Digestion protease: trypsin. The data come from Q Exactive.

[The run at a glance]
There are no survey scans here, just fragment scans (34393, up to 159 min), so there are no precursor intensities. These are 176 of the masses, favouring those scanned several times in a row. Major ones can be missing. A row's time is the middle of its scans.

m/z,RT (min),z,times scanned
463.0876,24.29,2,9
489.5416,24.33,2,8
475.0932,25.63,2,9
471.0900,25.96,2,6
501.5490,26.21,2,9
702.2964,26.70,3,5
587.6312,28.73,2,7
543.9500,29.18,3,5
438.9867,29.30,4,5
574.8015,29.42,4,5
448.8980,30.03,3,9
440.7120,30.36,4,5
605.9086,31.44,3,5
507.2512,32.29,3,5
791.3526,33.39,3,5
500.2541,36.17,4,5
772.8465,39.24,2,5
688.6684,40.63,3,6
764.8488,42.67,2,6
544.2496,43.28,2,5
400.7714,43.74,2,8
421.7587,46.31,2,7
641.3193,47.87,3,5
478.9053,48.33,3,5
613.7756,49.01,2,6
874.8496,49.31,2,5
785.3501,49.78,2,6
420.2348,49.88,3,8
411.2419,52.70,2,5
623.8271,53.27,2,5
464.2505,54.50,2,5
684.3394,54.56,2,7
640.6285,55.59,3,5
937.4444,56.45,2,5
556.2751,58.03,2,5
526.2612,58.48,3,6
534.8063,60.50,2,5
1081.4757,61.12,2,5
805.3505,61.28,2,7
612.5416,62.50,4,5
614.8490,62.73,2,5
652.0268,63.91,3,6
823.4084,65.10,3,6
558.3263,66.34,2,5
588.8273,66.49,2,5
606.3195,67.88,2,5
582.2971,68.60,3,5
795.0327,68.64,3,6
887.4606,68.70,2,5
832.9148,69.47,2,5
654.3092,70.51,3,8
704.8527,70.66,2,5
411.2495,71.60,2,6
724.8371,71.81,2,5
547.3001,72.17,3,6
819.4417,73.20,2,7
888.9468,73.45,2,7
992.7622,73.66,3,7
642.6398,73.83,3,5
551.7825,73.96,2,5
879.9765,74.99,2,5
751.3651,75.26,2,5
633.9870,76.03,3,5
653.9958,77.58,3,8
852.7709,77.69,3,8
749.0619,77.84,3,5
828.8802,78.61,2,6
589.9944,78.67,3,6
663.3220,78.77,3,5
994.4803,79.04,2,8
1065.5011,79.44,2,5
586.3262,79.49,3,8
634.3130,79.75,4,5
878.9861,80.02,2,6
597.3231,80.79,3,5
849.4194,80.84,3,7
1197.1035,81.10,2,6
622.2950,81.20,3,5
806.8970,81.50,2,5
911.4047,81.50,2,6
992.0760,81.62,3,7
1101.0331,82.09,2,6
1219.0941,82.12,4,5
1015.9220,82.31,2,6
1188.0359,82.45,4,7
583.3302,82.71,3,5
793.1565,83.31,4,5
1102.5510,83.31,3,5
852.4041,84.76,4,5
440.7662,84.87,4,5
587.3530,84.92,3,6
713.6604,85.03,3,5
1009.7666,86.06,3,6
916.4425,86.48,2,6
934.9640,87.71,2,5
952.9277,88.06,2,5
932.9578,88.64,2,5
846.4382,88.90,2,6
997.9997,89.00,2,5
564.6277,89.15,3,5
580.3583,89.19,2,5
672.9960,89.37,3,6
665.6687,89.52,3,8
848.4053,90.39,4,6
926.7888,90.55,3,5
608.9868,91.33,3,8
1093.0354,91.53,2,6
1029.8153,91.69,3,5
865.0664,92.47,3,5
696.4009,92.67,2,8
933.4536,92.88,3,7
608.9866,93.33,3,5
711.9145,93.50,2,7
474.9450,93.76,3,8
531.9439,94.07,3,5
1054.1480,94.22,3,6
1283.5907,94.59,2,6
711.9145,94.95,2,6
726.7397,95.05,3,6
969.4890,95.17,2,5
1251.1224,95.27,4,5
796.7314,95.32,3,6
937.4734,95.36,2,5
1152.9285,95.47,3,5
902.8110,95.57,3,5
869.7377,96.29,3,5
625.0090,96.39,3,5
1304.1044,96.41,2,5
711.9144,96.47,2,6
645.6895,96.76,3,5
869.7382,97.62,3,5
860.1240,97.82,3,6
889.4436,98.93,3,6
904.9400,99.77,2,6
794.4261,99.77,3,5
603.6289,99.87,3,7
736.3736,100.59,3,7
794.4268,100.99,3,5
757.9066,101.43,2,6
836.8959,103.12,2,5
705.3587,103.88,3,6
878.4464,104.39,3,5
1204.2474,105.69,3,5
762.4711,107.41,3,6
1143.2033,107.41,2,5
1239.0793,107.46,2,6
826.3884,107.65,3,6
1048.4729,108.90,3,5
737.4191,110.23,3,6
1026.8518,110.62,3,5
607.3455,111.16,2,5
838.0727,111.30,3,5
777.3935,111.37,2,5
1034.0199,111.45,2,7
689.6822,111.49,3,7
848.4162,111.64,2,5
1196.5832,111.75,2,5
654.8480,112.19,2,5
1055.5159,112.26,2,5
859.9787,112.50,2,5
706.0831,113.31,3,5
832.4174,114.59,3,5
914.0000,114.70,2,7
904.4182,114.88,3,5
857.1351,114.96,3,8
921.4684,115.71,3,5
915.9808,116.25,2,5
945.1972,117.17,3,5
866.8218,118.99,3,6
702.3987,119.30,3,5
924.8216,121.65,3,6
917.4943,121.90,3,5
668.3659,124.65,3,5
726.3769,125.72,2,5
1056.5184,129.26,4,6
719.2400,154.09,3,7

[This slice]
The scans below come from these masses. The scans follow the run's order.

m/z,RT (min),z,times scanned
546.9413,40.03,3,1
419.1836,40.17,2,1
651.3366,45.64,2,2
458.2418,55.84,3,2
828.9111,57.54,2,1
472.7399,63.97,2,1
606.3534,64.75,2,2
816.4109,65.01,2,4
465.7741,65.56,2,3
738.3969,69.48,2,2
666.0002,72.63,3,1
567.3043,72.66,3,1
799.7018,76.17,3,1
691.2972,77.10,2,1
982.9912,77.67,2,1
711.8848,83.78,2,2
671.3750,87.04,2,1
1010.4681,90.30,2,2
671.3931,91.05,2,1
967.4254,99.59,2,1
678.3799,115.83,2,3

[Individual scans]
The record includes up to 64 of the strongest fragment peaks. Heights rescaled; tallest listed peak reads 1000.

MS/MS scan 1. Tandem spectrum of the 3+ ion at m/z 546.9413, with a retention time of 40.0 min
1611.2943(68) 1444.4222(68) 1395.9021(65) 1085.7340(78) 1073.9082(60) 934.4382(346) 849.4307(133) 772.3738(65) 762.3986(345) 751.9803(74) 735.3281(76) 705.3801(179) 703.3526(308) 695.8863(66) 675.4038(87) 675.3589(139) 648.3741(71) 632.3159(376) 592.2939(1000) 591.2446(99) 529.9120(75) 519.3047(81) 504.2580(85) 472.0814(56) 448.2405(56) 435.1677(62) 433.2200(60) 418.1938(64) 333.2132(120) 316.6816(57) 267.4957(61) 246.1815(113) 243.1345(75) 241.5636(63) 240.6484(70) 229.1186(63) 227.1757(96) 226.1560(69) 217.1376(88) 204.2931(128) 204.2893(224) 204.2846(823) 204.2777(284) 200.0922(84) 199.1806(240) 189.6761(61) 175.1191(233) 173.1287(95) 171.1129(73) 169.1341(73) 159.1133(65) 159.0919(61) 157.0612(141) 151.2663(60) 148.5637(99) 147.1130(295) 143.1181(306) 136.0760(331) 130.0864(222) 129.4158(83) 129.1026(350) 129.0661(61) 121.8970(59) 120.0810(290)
Best candidate: ERFAQASSGIGSDSVK (prob. 0.99)
Matched peaks: 120.0810 [Imm-F], 129.1026 [y1-H2O], 130.0864 [y1-NH3], 143.1181 [internal GI-CO], 147.1130 [y1], 171.1129 [internal GI], 246.1815 [y2], 333.2132 [y3], 433.2200 [b3], 448.2405 [y4], 504.2580 [b4], 592.2939 [y6], 632.3159 [b5], 675.3589 [a6], 703.3526 [b6], 705.3801 [y7], 762.3986 [y8], 772.3738 [b7-H2O], 849.4307 [y9], 934.4382 [b9]

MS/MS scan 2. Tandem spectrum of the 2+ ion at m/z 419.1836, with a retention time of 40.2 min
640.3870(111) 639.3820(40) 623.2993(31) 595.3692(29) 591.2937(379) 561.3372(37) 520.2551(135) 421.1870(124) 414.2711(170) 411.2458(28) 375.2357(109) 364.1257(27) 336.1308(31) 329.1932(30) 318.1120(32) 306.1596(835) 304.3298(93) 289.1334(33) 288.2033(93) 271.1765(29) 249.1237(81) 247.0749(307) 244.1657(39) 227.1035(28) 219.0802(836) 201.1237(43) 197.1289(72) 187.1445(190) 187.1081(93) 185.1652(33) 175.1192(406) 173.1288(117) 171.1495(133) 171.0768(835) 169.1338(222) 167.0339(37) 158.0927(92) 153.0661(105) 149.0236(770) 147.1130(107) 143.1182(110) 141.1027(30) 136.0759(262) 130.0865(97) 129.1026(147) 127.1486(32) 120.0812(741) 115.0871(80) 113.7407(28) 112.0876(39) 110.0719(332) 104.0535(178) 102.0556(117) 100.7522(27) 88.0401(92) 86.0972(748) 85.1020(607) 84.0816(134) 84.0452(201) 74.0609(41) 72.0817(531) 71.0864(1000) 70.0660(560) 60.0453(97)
Best candidate: DMAVDMR (prob. 0.98)
Matched peaks: 72.0817 [Imm-V], 88.0401 [a1], 104.0535 [Imm-M], 112.0876 [Imm-R-NH3], 158.0927 [y1-NH3], 175.1192 [y1], 219.0802 [a2], 247.0749 [b2], 289.1334 [y2-NH3], 306.1596 [y2], 318.1120 [b3], 421.1870 [y3], 520.2551 [y4], 591.2937 [y5]

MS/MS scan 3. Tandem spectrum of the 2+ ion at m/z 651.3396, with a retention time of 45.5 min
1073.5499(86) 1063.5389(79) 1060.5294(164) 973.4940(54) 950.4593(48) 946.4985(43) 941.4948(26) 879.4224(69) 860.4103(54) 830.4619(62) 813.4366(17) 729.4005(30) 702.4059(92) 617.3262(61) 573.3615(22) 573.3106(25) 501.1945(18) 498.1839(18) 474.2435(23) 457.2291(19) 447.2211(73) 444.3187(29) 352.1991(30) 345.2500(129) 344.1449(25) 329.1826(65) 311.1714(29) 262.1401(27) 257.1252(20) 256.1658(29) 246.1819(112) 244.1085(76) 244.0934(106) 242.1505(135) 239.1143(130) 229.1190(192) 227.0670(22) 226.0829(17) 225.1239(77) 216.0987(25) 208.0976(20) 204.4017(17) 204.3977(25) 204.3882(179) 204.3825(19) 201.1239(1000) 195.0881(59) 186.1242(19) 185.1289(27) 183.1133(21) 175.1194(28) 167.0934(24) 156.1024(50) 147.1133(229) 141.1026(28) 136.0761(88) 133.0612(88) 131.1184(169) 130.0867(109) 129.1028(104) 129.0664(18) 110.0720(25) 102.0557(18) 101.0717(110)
Best candidate: LQSLNEGLGQDK (prob. 0.99)
Matched peaks: 101.0717 [Imm-Q], 102.0557 [Imm-E], 129.1028 [y1-H2O], 130.0867 [y1-NH3], 147.1133 [y1], 225.1239 [b2-NH3], 242.1505 [b2], 262.1401 [y2], 311.1714 [b3-H2O], 329.1826 [b3], 447.2211 [y4], 617.3262 [y6], 860.4103 [y8], 973.4940 [y9], 1060.5294 [y10]

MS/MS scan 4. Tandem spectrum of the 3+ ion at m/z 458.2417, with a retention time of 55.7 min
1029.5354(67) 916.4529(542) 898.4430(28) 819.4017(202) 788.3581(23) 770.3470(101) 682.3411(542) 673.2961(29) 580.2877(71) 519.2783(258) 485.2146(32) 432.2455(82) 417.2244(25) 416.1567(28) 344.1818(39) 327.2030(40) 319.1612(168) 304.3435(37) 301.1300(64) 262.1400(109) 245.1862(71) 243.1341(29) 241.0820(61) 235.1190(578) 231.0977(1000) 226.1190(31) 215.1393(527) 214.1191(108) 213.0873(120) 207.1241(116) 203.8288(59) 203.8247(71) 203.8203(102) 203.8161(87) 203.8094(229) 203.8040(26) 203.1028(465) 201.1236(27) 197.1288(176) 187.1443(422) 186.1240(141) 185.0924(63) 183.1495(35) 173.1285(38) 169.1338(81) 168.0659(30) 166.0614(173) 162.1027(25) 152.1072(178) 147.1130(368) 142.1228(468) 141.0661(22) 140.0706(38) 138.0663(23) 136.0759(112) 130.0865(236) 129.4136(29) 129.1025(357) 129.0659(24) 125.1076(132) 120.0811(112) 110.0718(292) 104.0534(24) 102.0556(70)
Best candidate: LTELPHYSLGDK (prob. 0.99)
Matched peaks: 102.0556 [Imm-E], 110.0718 [Imm-H], 129.1025 [y1-H2O], 130.0865 [y1-NH3], 136.0759 [Imm-Y], 147.1130 [y1], 173.1285 [internal SL-CO], 187.1443 [a2], 197.1288 [b2-H2O], 201.1236 [internal SL], 203.1028 [internal TE-CO], 207.1241 [internal PH-CO], 213.0873 [internal TE-H2O], 215.1393 [b2], 231.0977 [internal TE], 235.1190 [internal PH], 243.1341 [internal EL], 262.1400 [y2], 301.1300 [internal HY], 319.1612 [y3], 344.1818 [b3], 432.2455 [y4], 485.2146 [internal PHYS], 519.2783 [y5], 682.3411 [y6], 819.4017 [y7], 898.4430 [y8-H2O], 916.4529 [y8], 1029.5354 [y9]

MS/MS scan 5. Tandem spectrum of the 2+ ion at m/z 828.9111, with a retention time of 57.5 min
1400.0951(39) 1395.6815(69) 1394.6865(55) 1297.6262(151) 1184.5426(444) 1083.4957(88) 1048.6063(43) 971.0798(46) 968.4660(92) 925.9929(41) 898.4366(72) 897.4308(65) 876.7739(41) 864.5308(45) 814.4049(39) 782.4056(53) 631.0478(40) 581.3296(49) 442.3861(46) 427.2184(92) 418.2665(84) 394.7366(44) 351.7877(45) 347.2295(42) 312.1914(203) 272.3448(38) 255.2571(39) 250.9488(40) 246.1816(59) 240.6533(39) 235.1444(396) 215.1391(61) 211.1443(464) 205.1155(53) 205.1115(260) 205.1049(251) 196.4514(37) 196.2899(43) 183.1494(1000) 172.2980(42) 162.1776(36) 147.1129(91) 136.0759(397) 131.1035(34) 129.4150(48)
Best candidate: YVPLTDADSNYATVK (prob. 0.99)
Matched peaks: 136.0759 [Imm-Y], 147.1129 [y1], 235.1444 [a2], 246.1816 [y2], 312.1914 [internal PLT], 347.2295 [y3], 418.2665 [y4], 427.2184 [internal PLTD], 581.3296 [y5], 782.4056 [y7], 897.4308 [y8], 898.4366 [y8 M+1], 968.4660 [y9], 1083.4957 [y10], 1184.5426 [y11], 1297.6262 [y12], 1394.6865 [y13], 1395.6815 [y13 M+1]

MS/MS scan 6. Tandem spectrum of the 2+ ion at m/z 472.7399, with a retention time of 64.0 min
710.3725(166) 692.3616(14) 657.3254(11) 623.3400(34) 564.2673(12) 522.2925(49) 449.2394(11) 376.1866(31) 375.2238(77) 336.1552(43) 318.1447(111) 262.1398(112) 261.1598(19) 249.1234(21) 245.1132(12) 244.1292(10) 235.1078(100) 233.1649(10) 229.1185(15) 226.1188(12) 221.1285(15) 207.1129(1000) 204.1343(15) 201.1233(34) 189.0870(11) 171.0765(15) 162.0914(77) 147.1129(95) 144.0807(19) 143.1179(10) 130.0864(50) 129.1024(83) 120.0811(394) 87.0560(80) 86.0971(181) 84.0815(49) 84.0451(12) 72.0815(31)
Best candidate: SFSTFLDK (prob. 0.98)
Matched peaks: 84.0815 [Imm-K-NH3], 86.0971 [Imm-L/I], 120.0811 [Imm-F], 129.1024 [y1-H2O], 130.0864 [y1-NH3], 147.1129 [y1], 171.0765 [internal ST-H2O], 189.0870 [internal ST], 201.1233 [internal LD-CO], 207.1129 [a2], 221.1285 [internal TF-CO], 229.1185 [internal LD], 233.1649 [internal FL-CO], 235.1078 [b2], 244.1292 [y2-H2O], 245.1132 [y2-NH3], 249.1234 [internal TF], 261.1598 [internal FL], 262.1398 [y2], 318.1447 [internal FST-H2O], 336.1552 [internal FST], 375.2238 [y3], 376.1866 [internal FLD], 449.2394 [internal STFL], 522.2925 [y4], 623.3400 [y5], 692.3616 [y6-H2O], 710.3725 [y6]

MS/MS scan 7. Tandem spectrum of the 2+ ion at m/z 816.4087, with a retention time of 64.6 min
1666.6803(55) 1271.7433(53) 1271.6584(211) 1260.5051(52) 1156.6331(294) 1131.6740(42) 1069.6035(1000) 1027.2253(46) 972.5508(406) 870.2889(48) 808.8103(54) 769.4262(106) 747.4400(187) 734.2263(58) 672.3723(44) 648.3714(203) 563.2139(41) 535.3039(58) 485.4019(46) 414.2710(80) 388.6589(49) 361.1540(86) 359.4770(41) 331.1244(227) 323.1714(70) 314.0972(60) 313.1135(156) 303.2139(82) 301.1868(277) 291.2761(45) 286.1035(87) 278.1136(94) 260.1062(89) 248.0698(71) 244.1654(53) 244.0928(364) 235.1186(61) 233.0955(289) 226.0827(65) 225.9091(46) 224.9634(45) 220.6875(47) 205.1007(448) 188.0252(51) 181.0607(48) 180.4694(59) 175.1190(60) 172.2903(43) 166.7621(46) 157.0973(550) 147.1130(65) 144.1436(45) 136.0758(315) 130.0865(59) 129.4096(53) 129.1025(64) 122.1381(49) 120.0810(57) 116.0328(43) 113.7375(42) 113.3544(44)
Best candidate: TMQDSPPQVSFIGPK (prob. 0.99)
Matched peaks: 120.0810 [Imm-F], 129.1025 [y1-H2O], 130.0865 [y1-NH3], 147.1130 [y1], 205.1007 [a2], 233.0955 [b2], 244.0928 [internal QD], 244.1654 [y2], 260.1062 [internal MQ], 301.1868 [y3], 313.1135 [internal QDS-H2O], 323.1714 [internal PPQ], 331.1244 [internal QDS], 361.1540 [b3], 414.2710 [y4], 535.3039 [y10++], 563.2139 [b5], 648.3714 [y6], 672.3723 [internal PQVSFI], 747.4400 [y7], 972.5508 [y9], 1069.6035 [y10], 1156.6331 [y11], 1271.6584 [y12]

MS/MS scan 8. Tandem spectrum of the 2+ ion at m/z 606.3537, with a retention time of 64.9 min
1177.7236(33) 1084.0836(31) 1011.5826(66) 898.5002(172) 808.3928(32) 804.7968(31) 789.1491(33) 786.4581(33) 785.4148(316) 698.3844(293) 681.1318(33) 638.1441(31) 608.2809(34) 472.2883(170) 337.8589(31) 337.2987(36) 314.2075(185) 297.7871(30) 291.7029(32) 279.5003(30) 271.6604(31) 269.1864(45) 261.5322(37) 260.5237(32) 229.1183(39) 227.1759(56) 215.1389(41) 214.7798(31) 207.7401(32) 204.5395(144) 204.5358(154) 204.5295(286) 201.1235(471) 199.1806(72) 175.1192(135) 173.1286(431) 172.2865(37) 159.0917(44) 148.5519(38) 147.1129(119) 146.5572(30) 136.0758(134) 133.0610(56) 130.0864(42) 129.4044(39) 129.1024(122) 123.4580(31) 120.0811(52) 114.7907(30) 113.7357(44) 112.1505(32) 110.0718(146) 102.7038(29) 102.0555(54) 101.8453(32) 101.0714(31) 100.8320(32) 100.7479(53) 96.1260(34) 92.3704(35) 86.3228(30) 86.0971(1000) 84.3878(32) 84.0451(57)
Best candidate: SIILSPEPSLR (prob. 0.99)
Matched peaks: 84.0451 [Imm-E-H2O], 86.0971 [Imm-L/I], 102.0555 [Imm-E], 173.1286 [a2], 175.1192 [y1], 199.1806 [internal II-CO], 201.1235 [b2], 227.1759 [internal II], 314.2075 [b3], 472.2883 [y4], 698.3844 [y6], 785.4148 [y7], 898.5002 [y8], 1011.5826 [y9]

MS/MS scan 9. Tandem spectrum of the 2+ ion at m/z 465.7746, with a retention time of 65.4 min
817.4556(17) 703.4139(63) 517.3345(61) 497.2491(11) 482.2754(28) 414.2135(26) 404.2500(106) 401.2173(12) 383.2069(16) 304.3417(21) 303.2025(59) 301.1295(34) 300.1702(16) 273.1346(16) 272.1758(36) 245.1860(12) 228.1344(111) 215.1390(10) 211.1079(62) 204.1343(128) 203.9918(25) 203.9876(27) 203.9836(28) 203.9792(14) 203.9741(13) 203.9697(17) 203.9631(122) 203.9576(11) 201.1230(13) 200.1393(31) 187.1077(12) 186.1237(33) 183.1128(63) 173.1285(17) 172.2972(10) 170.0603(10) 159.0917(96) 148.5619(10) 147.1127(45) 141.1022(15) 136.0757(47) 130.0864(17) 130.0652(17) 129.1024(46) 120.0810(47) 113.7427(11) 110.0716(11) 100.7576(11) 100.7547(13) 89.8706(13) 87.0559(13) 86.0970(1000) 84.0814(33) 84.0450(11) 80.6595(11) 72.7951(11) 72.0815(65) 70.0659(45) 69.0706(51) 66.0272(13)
Best candidate: INWITVGK (prob. 0.99)
Matched peaks: 72.0815 [Imm-V], 84.0814 [Imm-K-NH3], 86.0970 [Imm-L/I], 87.0559 [Imm-N], 129.1024 [y1-H2O], 130.0864 [y1-NH3], 147.1127 [y1], 159.0917 [Imm-W], 173.1285 [internal TV-CO], 183.1128 [internal TV-H2O], 186.1237 [y2-H2O], 187.1077 [y2-NH3], 200.1393 [a2], 201.1230 [internal TV], 204.1343 [y2], 211.1079 [b2-NH3], 215.1390 [internal IT], 228.1344 [b2], 272.1758 [internal WI-CO], 273.1346 [internal NW-CO], 300.1702 [internal WI], 301.1295 [internal NW], 303.2025 [y3], 383.2069 [internal WIT-H2O], 401.2173 [internal WIT], 404.2500 [y4], 414.2135 [b3], 517.3345 [y5], 703.4139 [y6], 817.4556 [y7]

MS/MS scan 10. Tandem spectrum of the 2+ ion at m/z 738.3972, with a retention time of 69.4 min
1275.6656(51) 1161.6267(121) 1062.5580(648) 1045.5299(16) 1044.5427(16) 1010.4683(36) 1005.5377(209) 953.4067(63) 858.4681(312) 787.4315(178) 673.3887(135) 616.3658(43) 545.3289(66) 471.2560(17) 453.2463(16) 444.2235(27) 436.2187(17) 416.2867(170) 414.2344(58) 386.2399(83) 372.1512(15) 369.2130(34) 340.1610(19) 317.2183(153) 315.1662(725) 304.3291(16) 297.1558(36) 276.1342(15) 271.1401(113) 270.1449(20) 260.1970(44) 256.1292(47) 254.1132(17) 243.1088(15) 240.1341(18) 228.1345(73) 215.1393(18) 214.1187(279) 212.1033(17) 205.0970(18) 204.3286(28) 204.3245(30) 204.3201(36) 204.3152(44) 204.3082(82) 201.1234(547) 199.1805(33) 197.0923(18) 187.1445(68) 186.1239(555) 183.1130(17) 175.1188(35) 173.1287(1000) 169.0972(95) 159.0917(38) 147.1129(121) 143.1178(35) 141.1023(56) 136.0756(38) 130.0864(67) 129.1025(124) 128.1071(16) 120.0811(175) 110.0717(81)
Best candidate: SINVGFANGAEVGLK (prob. 0.99)
Matched peaks: 120.0811 [Imm-F], 129.1025 [y1-H2O], 130.0864 [y1-NH3], 147.1129 [y1], 173.1287 [a2], 183.1130 [b2-H2O], 186.1239 [internal NV-CO], 201.1234 [b2], 205.0970 [internal GF], 214.1187 [internal NV], 228.1345 [internal IN], 243.1088 [internal ANG], 260.1970 [y2], 271.1401 [internal NVG], 276.1342 [internal GFA], 297.1558 [b3-H2O], 315.1662 [b3], 317.2183 [y3], 372.1512 [internal NGAE], 386.2399 [a4], 414.2344 [b4], 416.2867 [y4], 453.2463 [b5-H2O], 471.2560 [b5], 545.3289 [y5], 616.3658 [y6], 673.3887 [y7], 787.4315 [y8], 858.4681 [y9], 1005.5377 [y10], 1044.5427 [y11-H2O], 1045.5299 [y11-NH3], 1062.5580 [y11], 1161.6267 [y12], 1275.6656 [y13]

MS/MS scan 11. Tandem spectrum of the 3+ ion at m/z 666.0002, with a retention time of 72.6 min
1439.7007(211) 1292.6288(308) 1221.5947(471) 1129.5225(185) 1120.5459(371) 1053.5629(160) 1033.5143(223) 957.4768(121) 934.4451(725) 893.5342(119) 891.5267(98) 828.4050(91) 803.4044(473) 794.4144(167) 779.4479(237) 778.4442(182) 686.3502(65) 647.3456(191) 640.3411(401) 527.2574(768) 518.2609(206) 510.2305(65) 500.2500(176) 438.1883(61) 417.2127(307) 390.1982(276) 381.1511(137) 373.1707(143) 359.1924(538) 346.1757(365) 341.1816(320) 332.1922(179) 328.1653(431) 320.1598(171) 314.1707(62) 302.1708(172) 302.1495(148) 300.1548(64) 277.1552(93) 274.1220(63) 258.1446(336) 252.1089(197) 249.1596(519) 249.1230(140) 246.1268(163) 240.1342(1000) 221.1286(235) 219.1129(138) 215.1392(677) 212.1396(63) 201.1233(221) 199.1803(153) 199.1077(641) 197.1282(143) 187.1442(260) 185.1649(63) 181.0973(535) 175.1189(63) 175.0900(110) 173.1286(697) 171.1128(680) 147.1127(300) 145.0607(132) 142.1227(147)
Best candidate: GSITPTFATSVMYIHNEK (prob. 0.99)
Matched peaks: 145.0607 [b2], 147.1127 [y1], 171.1128 [internal TP-CO], 181.0973 [internal TP-H2O], 187.1442 [internal IT-CO], 197.1282 [internal IT-H2O], 199.1077 [internal TP], 215.1392 [internal IT], 219.1129 [internal FA], 221.1286 [internal TF-CO], 240.1342 [b3-H2O], 249.1230 [internal TF], 249.1596 [internal YI-CO], 252.1089 [internal HN], 258.1446 [b3], 277.1552 [internal YI], 300.1548 [internal TPT], 302.1495 [internal TFA-H2O], 302.1708 [internal SIT], 320.1598 [internal TFA], 328.1653 [internal PTF-H2O], 341.1816 [b4-H2O], 346.1757 [internal PTF], 359.1924 [b4], 373.1707 [y3-NH3], 381.1511 [internal HNE], 390.1982 [y3], 417.2127 [internal PTFA], 510.2305 [y4-NH3], 518.2609 [internal PTFAT], 527.2574 [y4], 640.3411 [y5], 686.3502 [b7-H2O], 803.4044 [y6], 934.4451 [y7], 1033.5143 [y8], 1120.5459 [y9], 1221.5947 [y10], 1292.6288 [y11], 1439.7007 [y12]
Probable co-eluting peptide: SLGDYFASNLSR, charge 2, m/z 665.33; its peaks: 175.1189 [y1], 201.1233 [b2], 647.3456 [y6], 794.4144 [y7], 957.4768 [y8], 1129.5225 [y10]

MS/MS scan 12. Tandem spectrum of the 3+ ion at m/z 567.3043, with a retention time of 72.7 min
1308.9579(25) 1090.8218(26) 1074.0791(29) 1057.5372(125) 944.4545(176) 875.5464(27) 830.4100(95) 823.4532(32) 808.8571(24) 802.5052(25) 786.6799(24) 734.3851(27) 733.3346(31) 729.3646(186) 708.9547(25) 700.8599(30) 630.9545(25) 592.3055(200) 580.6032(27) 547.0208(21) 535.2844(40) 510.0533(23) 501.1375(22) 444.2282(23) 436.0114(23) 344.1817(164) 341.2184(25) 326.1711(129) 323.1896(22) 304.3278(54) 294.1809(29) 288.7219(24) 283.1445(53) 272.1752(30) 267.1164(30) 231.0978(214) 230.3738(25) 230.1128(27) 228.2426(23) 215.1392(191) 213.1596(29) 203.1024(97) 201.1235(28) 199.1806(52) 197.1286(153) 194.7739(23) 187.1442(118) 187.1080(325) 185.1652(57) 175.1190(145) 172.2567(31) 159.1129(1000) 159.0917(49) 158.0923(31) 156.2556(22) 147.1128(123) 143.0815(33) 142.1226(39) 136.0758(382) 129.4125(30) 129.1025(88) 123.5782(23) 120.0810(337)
Best candidate: SVITEILNTHGSSSVR (prob. 0.99)
Matched peaks: 158.0923 [y1-NH3], 159.1129 [a2], 175.1190 [y1], 185.1652 [internal VI-CO], 187.1080 [b2], 187.1442 [internal IT-CO], 197.1286 [internal IT-H2O], 203.1024 [internal TE-CO], 213.1596 [internal VI], 215.1392 [internal IT], 231.0978 [internal TE], 326.1711 [internal ITE-H2O], 341.2184 [internal ILN], 344.1817 [internal ITE], 535.2844 [y5], 592.3055 [y6], 700.8599 [y13++], 729.3646 [y7], 830.4100 [y8], 944.4545 [y9], 1057.5372 [y10]

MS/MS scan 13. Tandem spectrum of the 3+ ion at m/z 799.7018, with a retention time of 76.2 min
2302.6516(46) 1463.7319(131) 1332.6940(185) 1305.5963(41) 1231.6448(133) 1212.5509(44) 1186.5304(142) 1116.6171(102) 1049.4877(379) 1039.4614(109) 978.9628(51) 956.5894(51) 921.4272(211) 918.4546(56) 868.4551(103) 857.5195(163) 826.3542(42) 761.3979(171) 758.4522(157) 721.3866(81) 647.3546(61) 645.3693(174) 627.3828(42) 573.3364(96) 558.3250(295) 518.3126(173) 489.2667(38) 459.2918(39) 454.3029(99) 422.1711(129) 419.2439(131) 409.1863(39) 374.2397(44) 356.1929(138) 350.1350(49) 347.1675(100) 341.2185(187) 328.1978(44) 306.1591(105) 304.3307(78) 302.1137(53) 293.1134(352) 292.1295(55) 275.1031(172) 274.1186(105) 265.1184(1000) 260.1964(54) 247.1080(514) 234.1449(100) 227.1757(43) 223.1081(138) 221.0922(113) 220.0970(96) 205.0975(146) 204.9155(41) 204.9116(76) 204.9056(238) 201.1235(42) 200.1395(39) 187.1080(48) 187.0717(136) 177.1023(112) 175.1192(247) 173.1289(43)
Best candidate: EYFGSYGEMTDC[+57.0215]VVIRDNLK isolated at M+1 (prob. 0.99)
Matched peaks: 260.1964 [y2], 265.1184 [a2], 274.1186 [internal FGS-H2O], 275.1031 [b2-H2O], 292.1295 [internal FGS], 293.1134 [b2], 350.1350 [internal YGE], 374.2397 [y3], 422.1711 [b3-H2O], 489.2667 [y4], 645.3693 [y5], 758.4522 [y6], 857.5195 [y7], 956.5894 [y8], 978.9628 [y17++], 1116.6171 [y9], 1231.6448 [y10], 1332.6940 [y11], 1463.7319 [y12]

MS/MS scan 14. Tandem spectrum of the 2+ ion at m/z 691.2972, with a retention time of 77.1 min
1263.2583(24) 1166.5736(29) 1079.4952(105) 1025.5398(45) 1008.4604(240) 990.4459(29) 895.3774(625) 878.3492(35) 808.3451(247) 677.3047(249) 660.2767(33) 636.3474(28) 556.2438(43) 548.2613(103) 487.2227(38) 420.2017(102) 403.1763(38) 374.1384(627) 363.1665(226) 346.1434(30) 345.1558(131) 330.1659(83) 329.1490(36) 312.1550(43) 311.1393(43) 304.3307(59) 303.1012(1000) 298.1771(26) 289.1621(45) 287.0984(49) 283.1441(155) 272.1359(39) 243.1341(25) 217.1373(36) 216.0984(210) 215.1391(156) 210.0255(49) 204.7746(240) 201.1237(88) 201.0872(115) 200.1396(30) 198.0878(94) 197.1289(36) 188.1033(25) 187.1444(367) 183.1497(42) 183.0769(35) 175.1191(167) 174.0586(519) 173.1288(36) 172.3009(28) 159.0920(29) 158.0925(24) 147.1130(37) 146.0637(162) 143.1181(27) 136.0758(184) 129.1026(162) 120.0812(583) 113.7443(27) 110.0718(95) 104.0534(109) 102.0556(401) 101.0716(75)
Best candidate: [+42.0106]-MEALSMEQMNR (prob. 0.99)
Matched peaks: 101.0716 [Imm-Q], 102.0556 [Imm-E], 104.0534 [Imm-M], 146.0637 [a1], 158.0925 [y1-NH3], 173.1288 [internal LS-CO], 174.0586 [b1], 175.1191 [y1], 183.0769 [internal EA-H2O], 201.0872 [internal EA], 201.1237 [internal LS], 272.1359 [y2-NH3], 289.1621 [y2], 303.1012 [b2], 346.1434 [a3], 374.1384 [b3], 403.1763 [y3-NH3], 420.2017 [y3], 487.2227 [b4], 548.2613 [y4], 556.2438 [b5-H2O], 660.2767 [y5-NH3], 677.3047 [y5], 808.3451 [y6], 878.3492 [y7-NH3], 895.3774 [y7], 990.4459 [y8-H2O], 1008.4604 [y8], 1079.4952 [y9]

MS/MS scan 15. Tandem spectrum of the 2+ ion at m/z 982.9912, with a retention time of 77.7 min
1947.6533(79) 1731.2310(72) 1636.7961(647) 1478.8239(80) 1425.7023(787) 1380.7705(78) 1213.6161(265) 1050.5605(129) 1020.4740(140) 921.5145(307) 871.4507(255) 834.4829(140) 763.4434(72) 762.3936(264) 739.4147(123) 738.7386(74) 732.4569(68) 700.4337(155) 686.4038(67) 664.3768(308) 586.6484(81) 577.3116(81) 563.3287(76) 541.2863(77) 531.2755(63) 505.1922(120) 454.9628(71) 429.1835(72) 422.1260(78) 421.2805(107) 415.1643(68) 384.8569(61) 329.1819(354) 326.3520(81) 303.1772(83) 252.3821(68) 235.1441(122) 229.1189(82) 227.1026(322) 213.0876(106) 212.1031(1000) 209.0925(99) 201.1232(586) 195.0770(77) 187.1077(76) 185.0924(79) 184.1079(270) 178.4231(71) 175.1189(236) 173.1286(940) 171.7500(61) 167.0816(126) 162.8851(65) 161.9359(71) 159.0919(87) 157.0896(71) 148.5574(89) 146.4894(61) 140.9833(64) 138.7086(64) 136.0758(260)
Best candidate: TVQPNPDYESAVTFLQR (prob. 0.99)
Matched peaks: 136.0758 [Imm-Y], 173.1286 [a2], 175.1189 [y1], 184.1079 [internal PN-CO], 185.0924 [internal PD-CO], 201.1232 [b2], 212.1031 [internal PN], 213.0876 [internal PD], 303.1772 [y2], 329.1819 [b3], 505.1922 [internal PDYE], 563.3287 [y4], 664.3768 [y5], 763.4434 [y6], 834.4829 [y7], 921.5145 [y8], 1050.5605 [y9], 1213.6161 [y10], 1425.7023 [y12], 1636.7961 [y14]

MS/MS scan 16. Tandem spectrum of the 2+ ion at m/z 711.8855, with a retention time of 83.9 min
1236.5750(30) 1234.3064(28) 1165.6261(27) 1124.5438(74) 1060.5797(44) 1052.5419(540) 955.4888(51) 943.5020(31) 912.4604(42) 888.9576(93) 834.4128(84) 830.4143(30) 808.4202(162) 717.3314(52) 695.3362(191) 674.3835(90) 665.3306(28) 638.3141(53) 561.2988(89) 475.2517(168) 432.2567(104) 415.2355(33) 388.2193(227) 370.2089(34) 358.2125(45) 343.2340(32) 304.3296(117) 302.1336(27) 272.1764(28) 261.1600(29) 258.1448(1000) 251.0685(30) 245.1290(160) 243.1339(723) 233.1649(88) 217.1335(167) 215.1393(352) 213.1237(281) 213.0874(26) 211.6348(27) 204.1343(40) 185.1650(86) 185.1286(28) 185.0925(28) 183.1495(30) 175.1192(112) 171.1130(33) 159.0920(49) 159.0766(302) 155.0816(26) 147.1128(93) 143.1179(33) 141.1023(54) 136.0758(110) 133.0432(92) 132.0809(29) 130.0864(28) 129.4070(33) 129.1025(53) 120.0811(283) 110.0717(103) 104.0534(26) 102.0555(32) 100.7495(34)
Best candidate: SAVLPFLGYSPSGK (prob. 0.99)
Matched peaks: 120.0811 [Imm-F], 129.1025 [y1-H2O], 130.0864 [y1-NH3], 136.0758 [Imm-Y], 143.1179 [internal AV-CO], 147.1128 [y1], 159.0766 [b2], 171.1130 [internal AV], 185.0925 [internal SP], 204.1343 [y2], 217.1335 [internal PF-CO], 233.1649 [internal FL-CO], 245.1290 [internal PF], 258.1448 [b3], 261.1600 [internal FL], 358.2125 [internal LPF], 370.2089 [y4-H2O], 388.2193 [y4], 415.2355 [internal PFLG], 475.2517 [y5], 638.3141 [y6], 665.3306 [internal PFLGYS], 695.3362 [y7], 808.4202 [y8], 955.4888 [y9], 1052.5419 [y10], 1165.6261 [y11]

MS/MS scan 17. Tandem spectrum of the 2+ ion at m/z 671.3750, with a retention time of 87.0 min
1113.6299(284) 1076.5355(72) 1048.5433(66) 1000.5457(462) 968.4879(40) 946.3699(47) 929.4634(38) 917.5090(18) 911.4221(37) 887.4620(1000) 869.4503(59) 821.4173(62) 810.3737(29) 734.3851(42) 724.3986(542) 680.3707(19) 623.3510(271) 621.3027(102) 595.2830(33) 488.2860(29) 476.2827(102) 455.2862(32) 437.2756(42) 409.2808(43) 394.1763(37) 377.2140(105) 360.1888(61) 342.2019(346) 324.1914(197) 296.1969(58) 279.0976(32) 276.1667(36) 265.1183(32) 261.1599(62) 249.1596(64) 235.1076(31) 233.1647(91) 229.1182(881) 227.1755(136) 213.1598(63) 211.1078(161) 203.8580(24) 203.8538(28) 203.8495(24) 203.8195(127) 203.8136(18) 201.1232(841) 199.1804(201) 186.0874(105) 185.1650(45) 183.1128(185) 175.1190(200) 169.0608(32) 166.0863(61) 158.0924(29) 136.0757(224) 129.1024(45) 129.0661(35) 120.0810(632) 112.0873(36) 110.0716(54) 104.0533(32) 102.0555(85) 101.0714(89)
Best candidate: EVLLYTFVTTR (prob. 0.99)
Matched peaks: 102.0555 [a1], 112.0873 [Imm-R-NH3], 120.0810 [Imm-F], 136.0757 [Imm-Y], 158.0924 [y1-NH3], 175.1190 [y1], 185.1650 [internal VL-CO], 199.1804 [internal LL-CO], 201.1232 [a2], 211.1078 [b2-H2O], 213.1598 [internal VL], 227.1755 [internal LL], 229.1182 [b2], 265.1183 [internal YT], 276.1667 [y2], 324.1914 [b3-H2O], 342.2019 [b3], 360.1888 [y3-NH3], 377.2140 [y3], 437.2756 [b4-H2O], 455.2862 [b4], 476.2827 [y4], 623.3510 [y5], 724.3986 [y6], 869.4503 [y7-H2O], 887.4620 [y7], 1000.5457 [y8], 1113.6299 [y9]

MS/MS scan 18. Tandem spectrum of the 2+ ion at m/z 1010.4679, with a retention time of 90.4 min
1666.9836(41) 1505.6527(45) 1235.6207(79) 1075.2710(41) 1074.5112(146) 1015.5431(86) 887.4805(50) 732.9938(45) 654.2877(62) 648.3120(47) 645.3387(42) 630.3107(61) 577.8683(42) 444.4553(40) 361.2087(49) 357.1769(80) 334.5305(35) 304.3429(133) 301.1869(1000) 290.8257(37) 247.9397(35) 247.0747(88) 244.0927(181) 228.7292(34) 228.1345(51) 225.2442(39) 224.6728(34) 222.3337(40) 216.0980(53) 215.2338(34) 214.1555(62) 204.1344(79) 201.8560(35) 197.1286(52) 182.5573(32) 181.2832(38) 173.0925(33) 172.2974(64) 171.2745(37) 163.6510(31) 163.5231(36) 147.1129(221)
Best candidate: NSDGTLNLMNWEC[+57.0215]AIPGK (prob. 0.90)
Matched peaks: 147.1129 [y1], 204.1344 [y2], 228.1345 [internal LN], 301.1869 [y3], 645.3387 [y6], 1074.5112 [y9]

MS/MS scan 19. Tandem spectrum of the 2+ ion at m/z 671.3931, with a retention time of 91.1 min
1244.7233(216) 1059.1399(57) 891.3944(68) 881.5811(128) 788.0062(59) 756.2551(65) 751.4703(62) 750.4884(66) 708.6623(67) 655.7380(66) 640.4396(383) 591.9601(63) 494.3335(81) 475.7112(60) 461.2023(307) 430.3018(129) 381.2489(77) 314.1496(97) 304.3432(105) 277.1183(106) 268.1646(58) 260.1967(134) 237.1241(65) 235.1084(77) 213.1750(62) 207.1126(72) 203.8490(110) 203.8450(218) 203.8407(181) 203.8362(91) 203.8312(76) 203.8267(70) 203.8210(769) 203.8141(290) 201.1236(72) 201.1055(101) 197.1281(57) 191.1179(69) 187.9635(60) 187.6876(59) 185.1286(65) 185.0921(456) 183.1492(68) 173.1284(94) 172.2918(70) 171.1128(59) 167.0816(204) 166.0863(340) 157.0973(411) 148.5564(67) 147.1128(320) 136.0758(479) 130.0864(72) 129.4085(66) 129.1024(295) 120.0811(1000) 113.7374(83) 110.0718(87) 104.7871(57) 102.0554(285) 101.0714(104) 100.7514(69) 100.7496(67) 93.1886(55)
Best candidate: PSFEIQPLGLLK (prob. 0.99)
Matched peaks: 101.0714 [Imm-Q], 102.0554 [Imm-E], 120.0811 [Imm-F], 129.1024 [y1-H2O], 130.0864 [y1-NH3], 147.1128 [y1], 157.0973 [a2], 167.0816 [b2-H2O], 185.0921 [b2], 260.1967 [y2], 268.1646 [internal PLG], 314.1496 [b3-H2O], 381.2489 [internal PLGL], 430.3018 [y4], 461.2023 [b4], 494.3335 [internal PLGLL], 640.4396 [y6], 751.4703 [y7-NH3], 881.5811 [y8], 1244.7233 [y11]

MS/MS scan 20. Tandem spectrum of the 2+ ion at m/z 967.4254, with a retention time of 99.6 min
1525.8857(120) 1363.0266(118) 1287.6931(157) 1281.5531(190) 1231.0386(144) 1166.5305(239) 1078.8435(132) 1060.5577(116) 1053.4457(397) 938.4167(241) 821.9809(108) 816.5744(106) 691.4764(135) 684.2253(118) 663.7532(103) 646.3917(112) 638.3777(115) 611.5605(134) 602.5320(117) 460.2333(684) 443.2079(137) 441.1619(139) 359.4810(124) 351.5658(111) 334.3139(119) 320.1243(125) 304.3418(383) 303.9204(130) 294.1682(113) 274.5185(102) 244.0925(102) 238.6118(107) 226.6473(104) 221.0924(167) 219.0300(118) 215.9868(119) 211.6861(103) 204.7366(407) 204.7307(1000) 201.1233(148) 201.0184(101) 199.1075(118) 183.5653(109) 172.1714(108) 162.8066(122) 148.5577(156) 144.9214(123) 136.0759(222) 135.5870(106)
Best candidate: YGFDGLDLDWEYPGMR (prob. 0.90)
Matched peaks: 136.0759 [Imm-Y], 221.0924 [b2], 320.1243 [internal GFD], 443.2079 [y4-NH3], 460.2333 [y4], 938.4167 [y7], 1053.4457 [y8], 1166.5305 [y9], 1281.5531 [y10]

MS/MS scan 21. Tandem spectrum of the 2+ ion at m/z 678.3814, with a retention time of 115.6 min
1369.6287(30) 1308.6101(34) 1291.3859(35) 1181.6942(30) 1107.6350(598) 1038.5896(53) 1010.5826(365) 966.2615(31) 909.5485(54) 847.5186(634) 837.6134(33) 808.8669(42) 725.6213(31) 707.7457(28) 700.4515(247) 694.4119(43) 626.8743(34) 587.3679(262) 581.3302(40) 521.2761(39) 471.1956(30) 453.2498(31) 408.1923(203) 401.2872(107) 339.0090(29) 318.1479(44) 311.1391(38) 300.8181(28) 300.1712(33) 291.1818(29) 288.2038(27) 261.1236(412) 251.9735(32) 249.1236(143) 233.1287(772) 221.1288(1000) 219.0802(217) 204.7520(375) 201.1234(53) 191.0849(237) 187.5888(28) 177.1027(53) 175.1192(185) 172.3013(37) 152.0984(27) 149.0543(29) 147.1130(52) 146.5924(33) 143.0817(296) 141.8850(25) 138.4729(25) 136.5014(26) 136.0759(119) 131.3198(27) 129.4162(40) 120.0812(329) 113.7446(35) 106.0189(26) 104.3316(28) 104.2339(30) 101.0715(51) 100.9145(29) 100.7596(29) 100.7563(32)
Best candidate: TFPYFIWLLR (prob. 0.99)
Matched peaks: 120.0812 [Imm-F], 136.0759 [Imm-Y], 175.1192 [y1], 221.1288 [a2], 233.1287 [internal PY-CO], 249.1236 [b2], 261.1236 [internal PY], 288.2038 [y2], 300.1712 [internal IW], 311.1391 [internal YF], 401.2872 [y3], 408.1923 [internal FPY], 521.2761 [internal PYFI], 587.3679 [y4], 700.4515 [y5], 847.5186 [y6], 1010.5826 [y7], 1107.6350 [y8]

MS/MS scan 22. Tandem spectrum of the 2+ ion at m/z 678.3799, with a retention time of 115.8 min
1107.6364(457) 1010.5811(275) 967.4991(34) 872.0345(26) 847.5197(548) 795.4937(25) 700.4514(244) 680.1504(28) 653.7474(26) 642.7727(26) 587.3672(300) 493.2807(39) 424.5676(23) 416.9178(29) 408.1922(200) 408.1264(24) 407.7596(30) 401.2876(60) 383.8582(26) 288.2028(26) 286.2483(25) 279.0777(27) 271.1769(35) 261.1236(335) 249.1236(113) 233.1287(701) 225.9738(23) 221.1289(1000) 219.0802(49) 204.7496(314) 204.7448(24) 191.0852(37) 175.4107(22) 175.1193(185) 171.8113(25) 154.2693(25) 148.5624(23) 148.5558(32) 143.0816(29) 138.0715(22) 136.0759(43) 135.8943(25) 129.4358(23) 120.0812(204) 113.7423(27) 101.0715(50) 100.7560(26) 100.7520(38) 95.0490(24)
Same precursor as scan 21 and at about the same time. Shared peaks include that scan's y1, y2, y3, y4, y5, y6, y7 and y8.
Best candidate: TFPYFIWLLR (prob. 0.99)
Matched peaks: 120.0812 [Imm-F], 136.0759 [Imm-Y], 175.1193 [y1], 221.1289 [a2], 233.1287 [internal PY-CO], 249.1236 [b2], 261.1236 [internal PY], 271.1769 [y2-NH3], 288.2028 [y2], 401.2876 [y3], 408.1922 [internal FPY], 587.3672 [y4], 700.4514 [y5], 847.5197 [y6], 1010.5811 [y7], 1107.6364 [y8]

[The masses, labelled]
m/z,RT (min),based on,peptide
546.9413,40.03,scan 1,ERFAQASSGIGSDSVK
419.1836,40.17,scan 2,DMAVDMR
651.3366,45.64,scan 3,LQSLNEGLGQDK
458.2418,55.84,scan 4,LTELPHYSLGDK
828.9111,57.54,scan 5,YVPLTDADSNYATVK
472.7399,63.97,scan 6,SFSTFLDK
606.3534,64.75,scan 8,SIILSPEPSLR
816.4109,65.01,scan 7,TMQDSPPQVSFIGPK
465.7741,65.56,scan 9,INWITVGK
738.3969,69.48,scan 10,SINVGFANGAEVGLK
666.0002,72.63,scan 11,GSITPTFATSVMYIHNEK
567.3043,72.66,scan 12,SVITEILNTHGSSSVR
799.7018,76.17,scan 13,EYFGSYGEMTDC[+57.0215]VVIRDNLK isolated at M+1
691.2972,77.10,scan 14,[+42.0106]-MEALSMEQMNR
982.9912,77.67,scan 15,TVQPNPDYESAVTFLQR
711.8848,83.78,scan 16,SAVLPFLGYSPSGK
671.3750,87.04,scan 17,EVLLYTFVTTR
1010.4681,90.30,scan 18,NSDGTLNLMNWEC[+57.0215]AIPGK
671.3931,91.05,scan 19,PSFEIQPLGLLK
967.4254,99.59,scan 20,YGFDGLDLDWEYPGMR
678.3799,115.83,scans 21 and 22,TFPYFIWLLR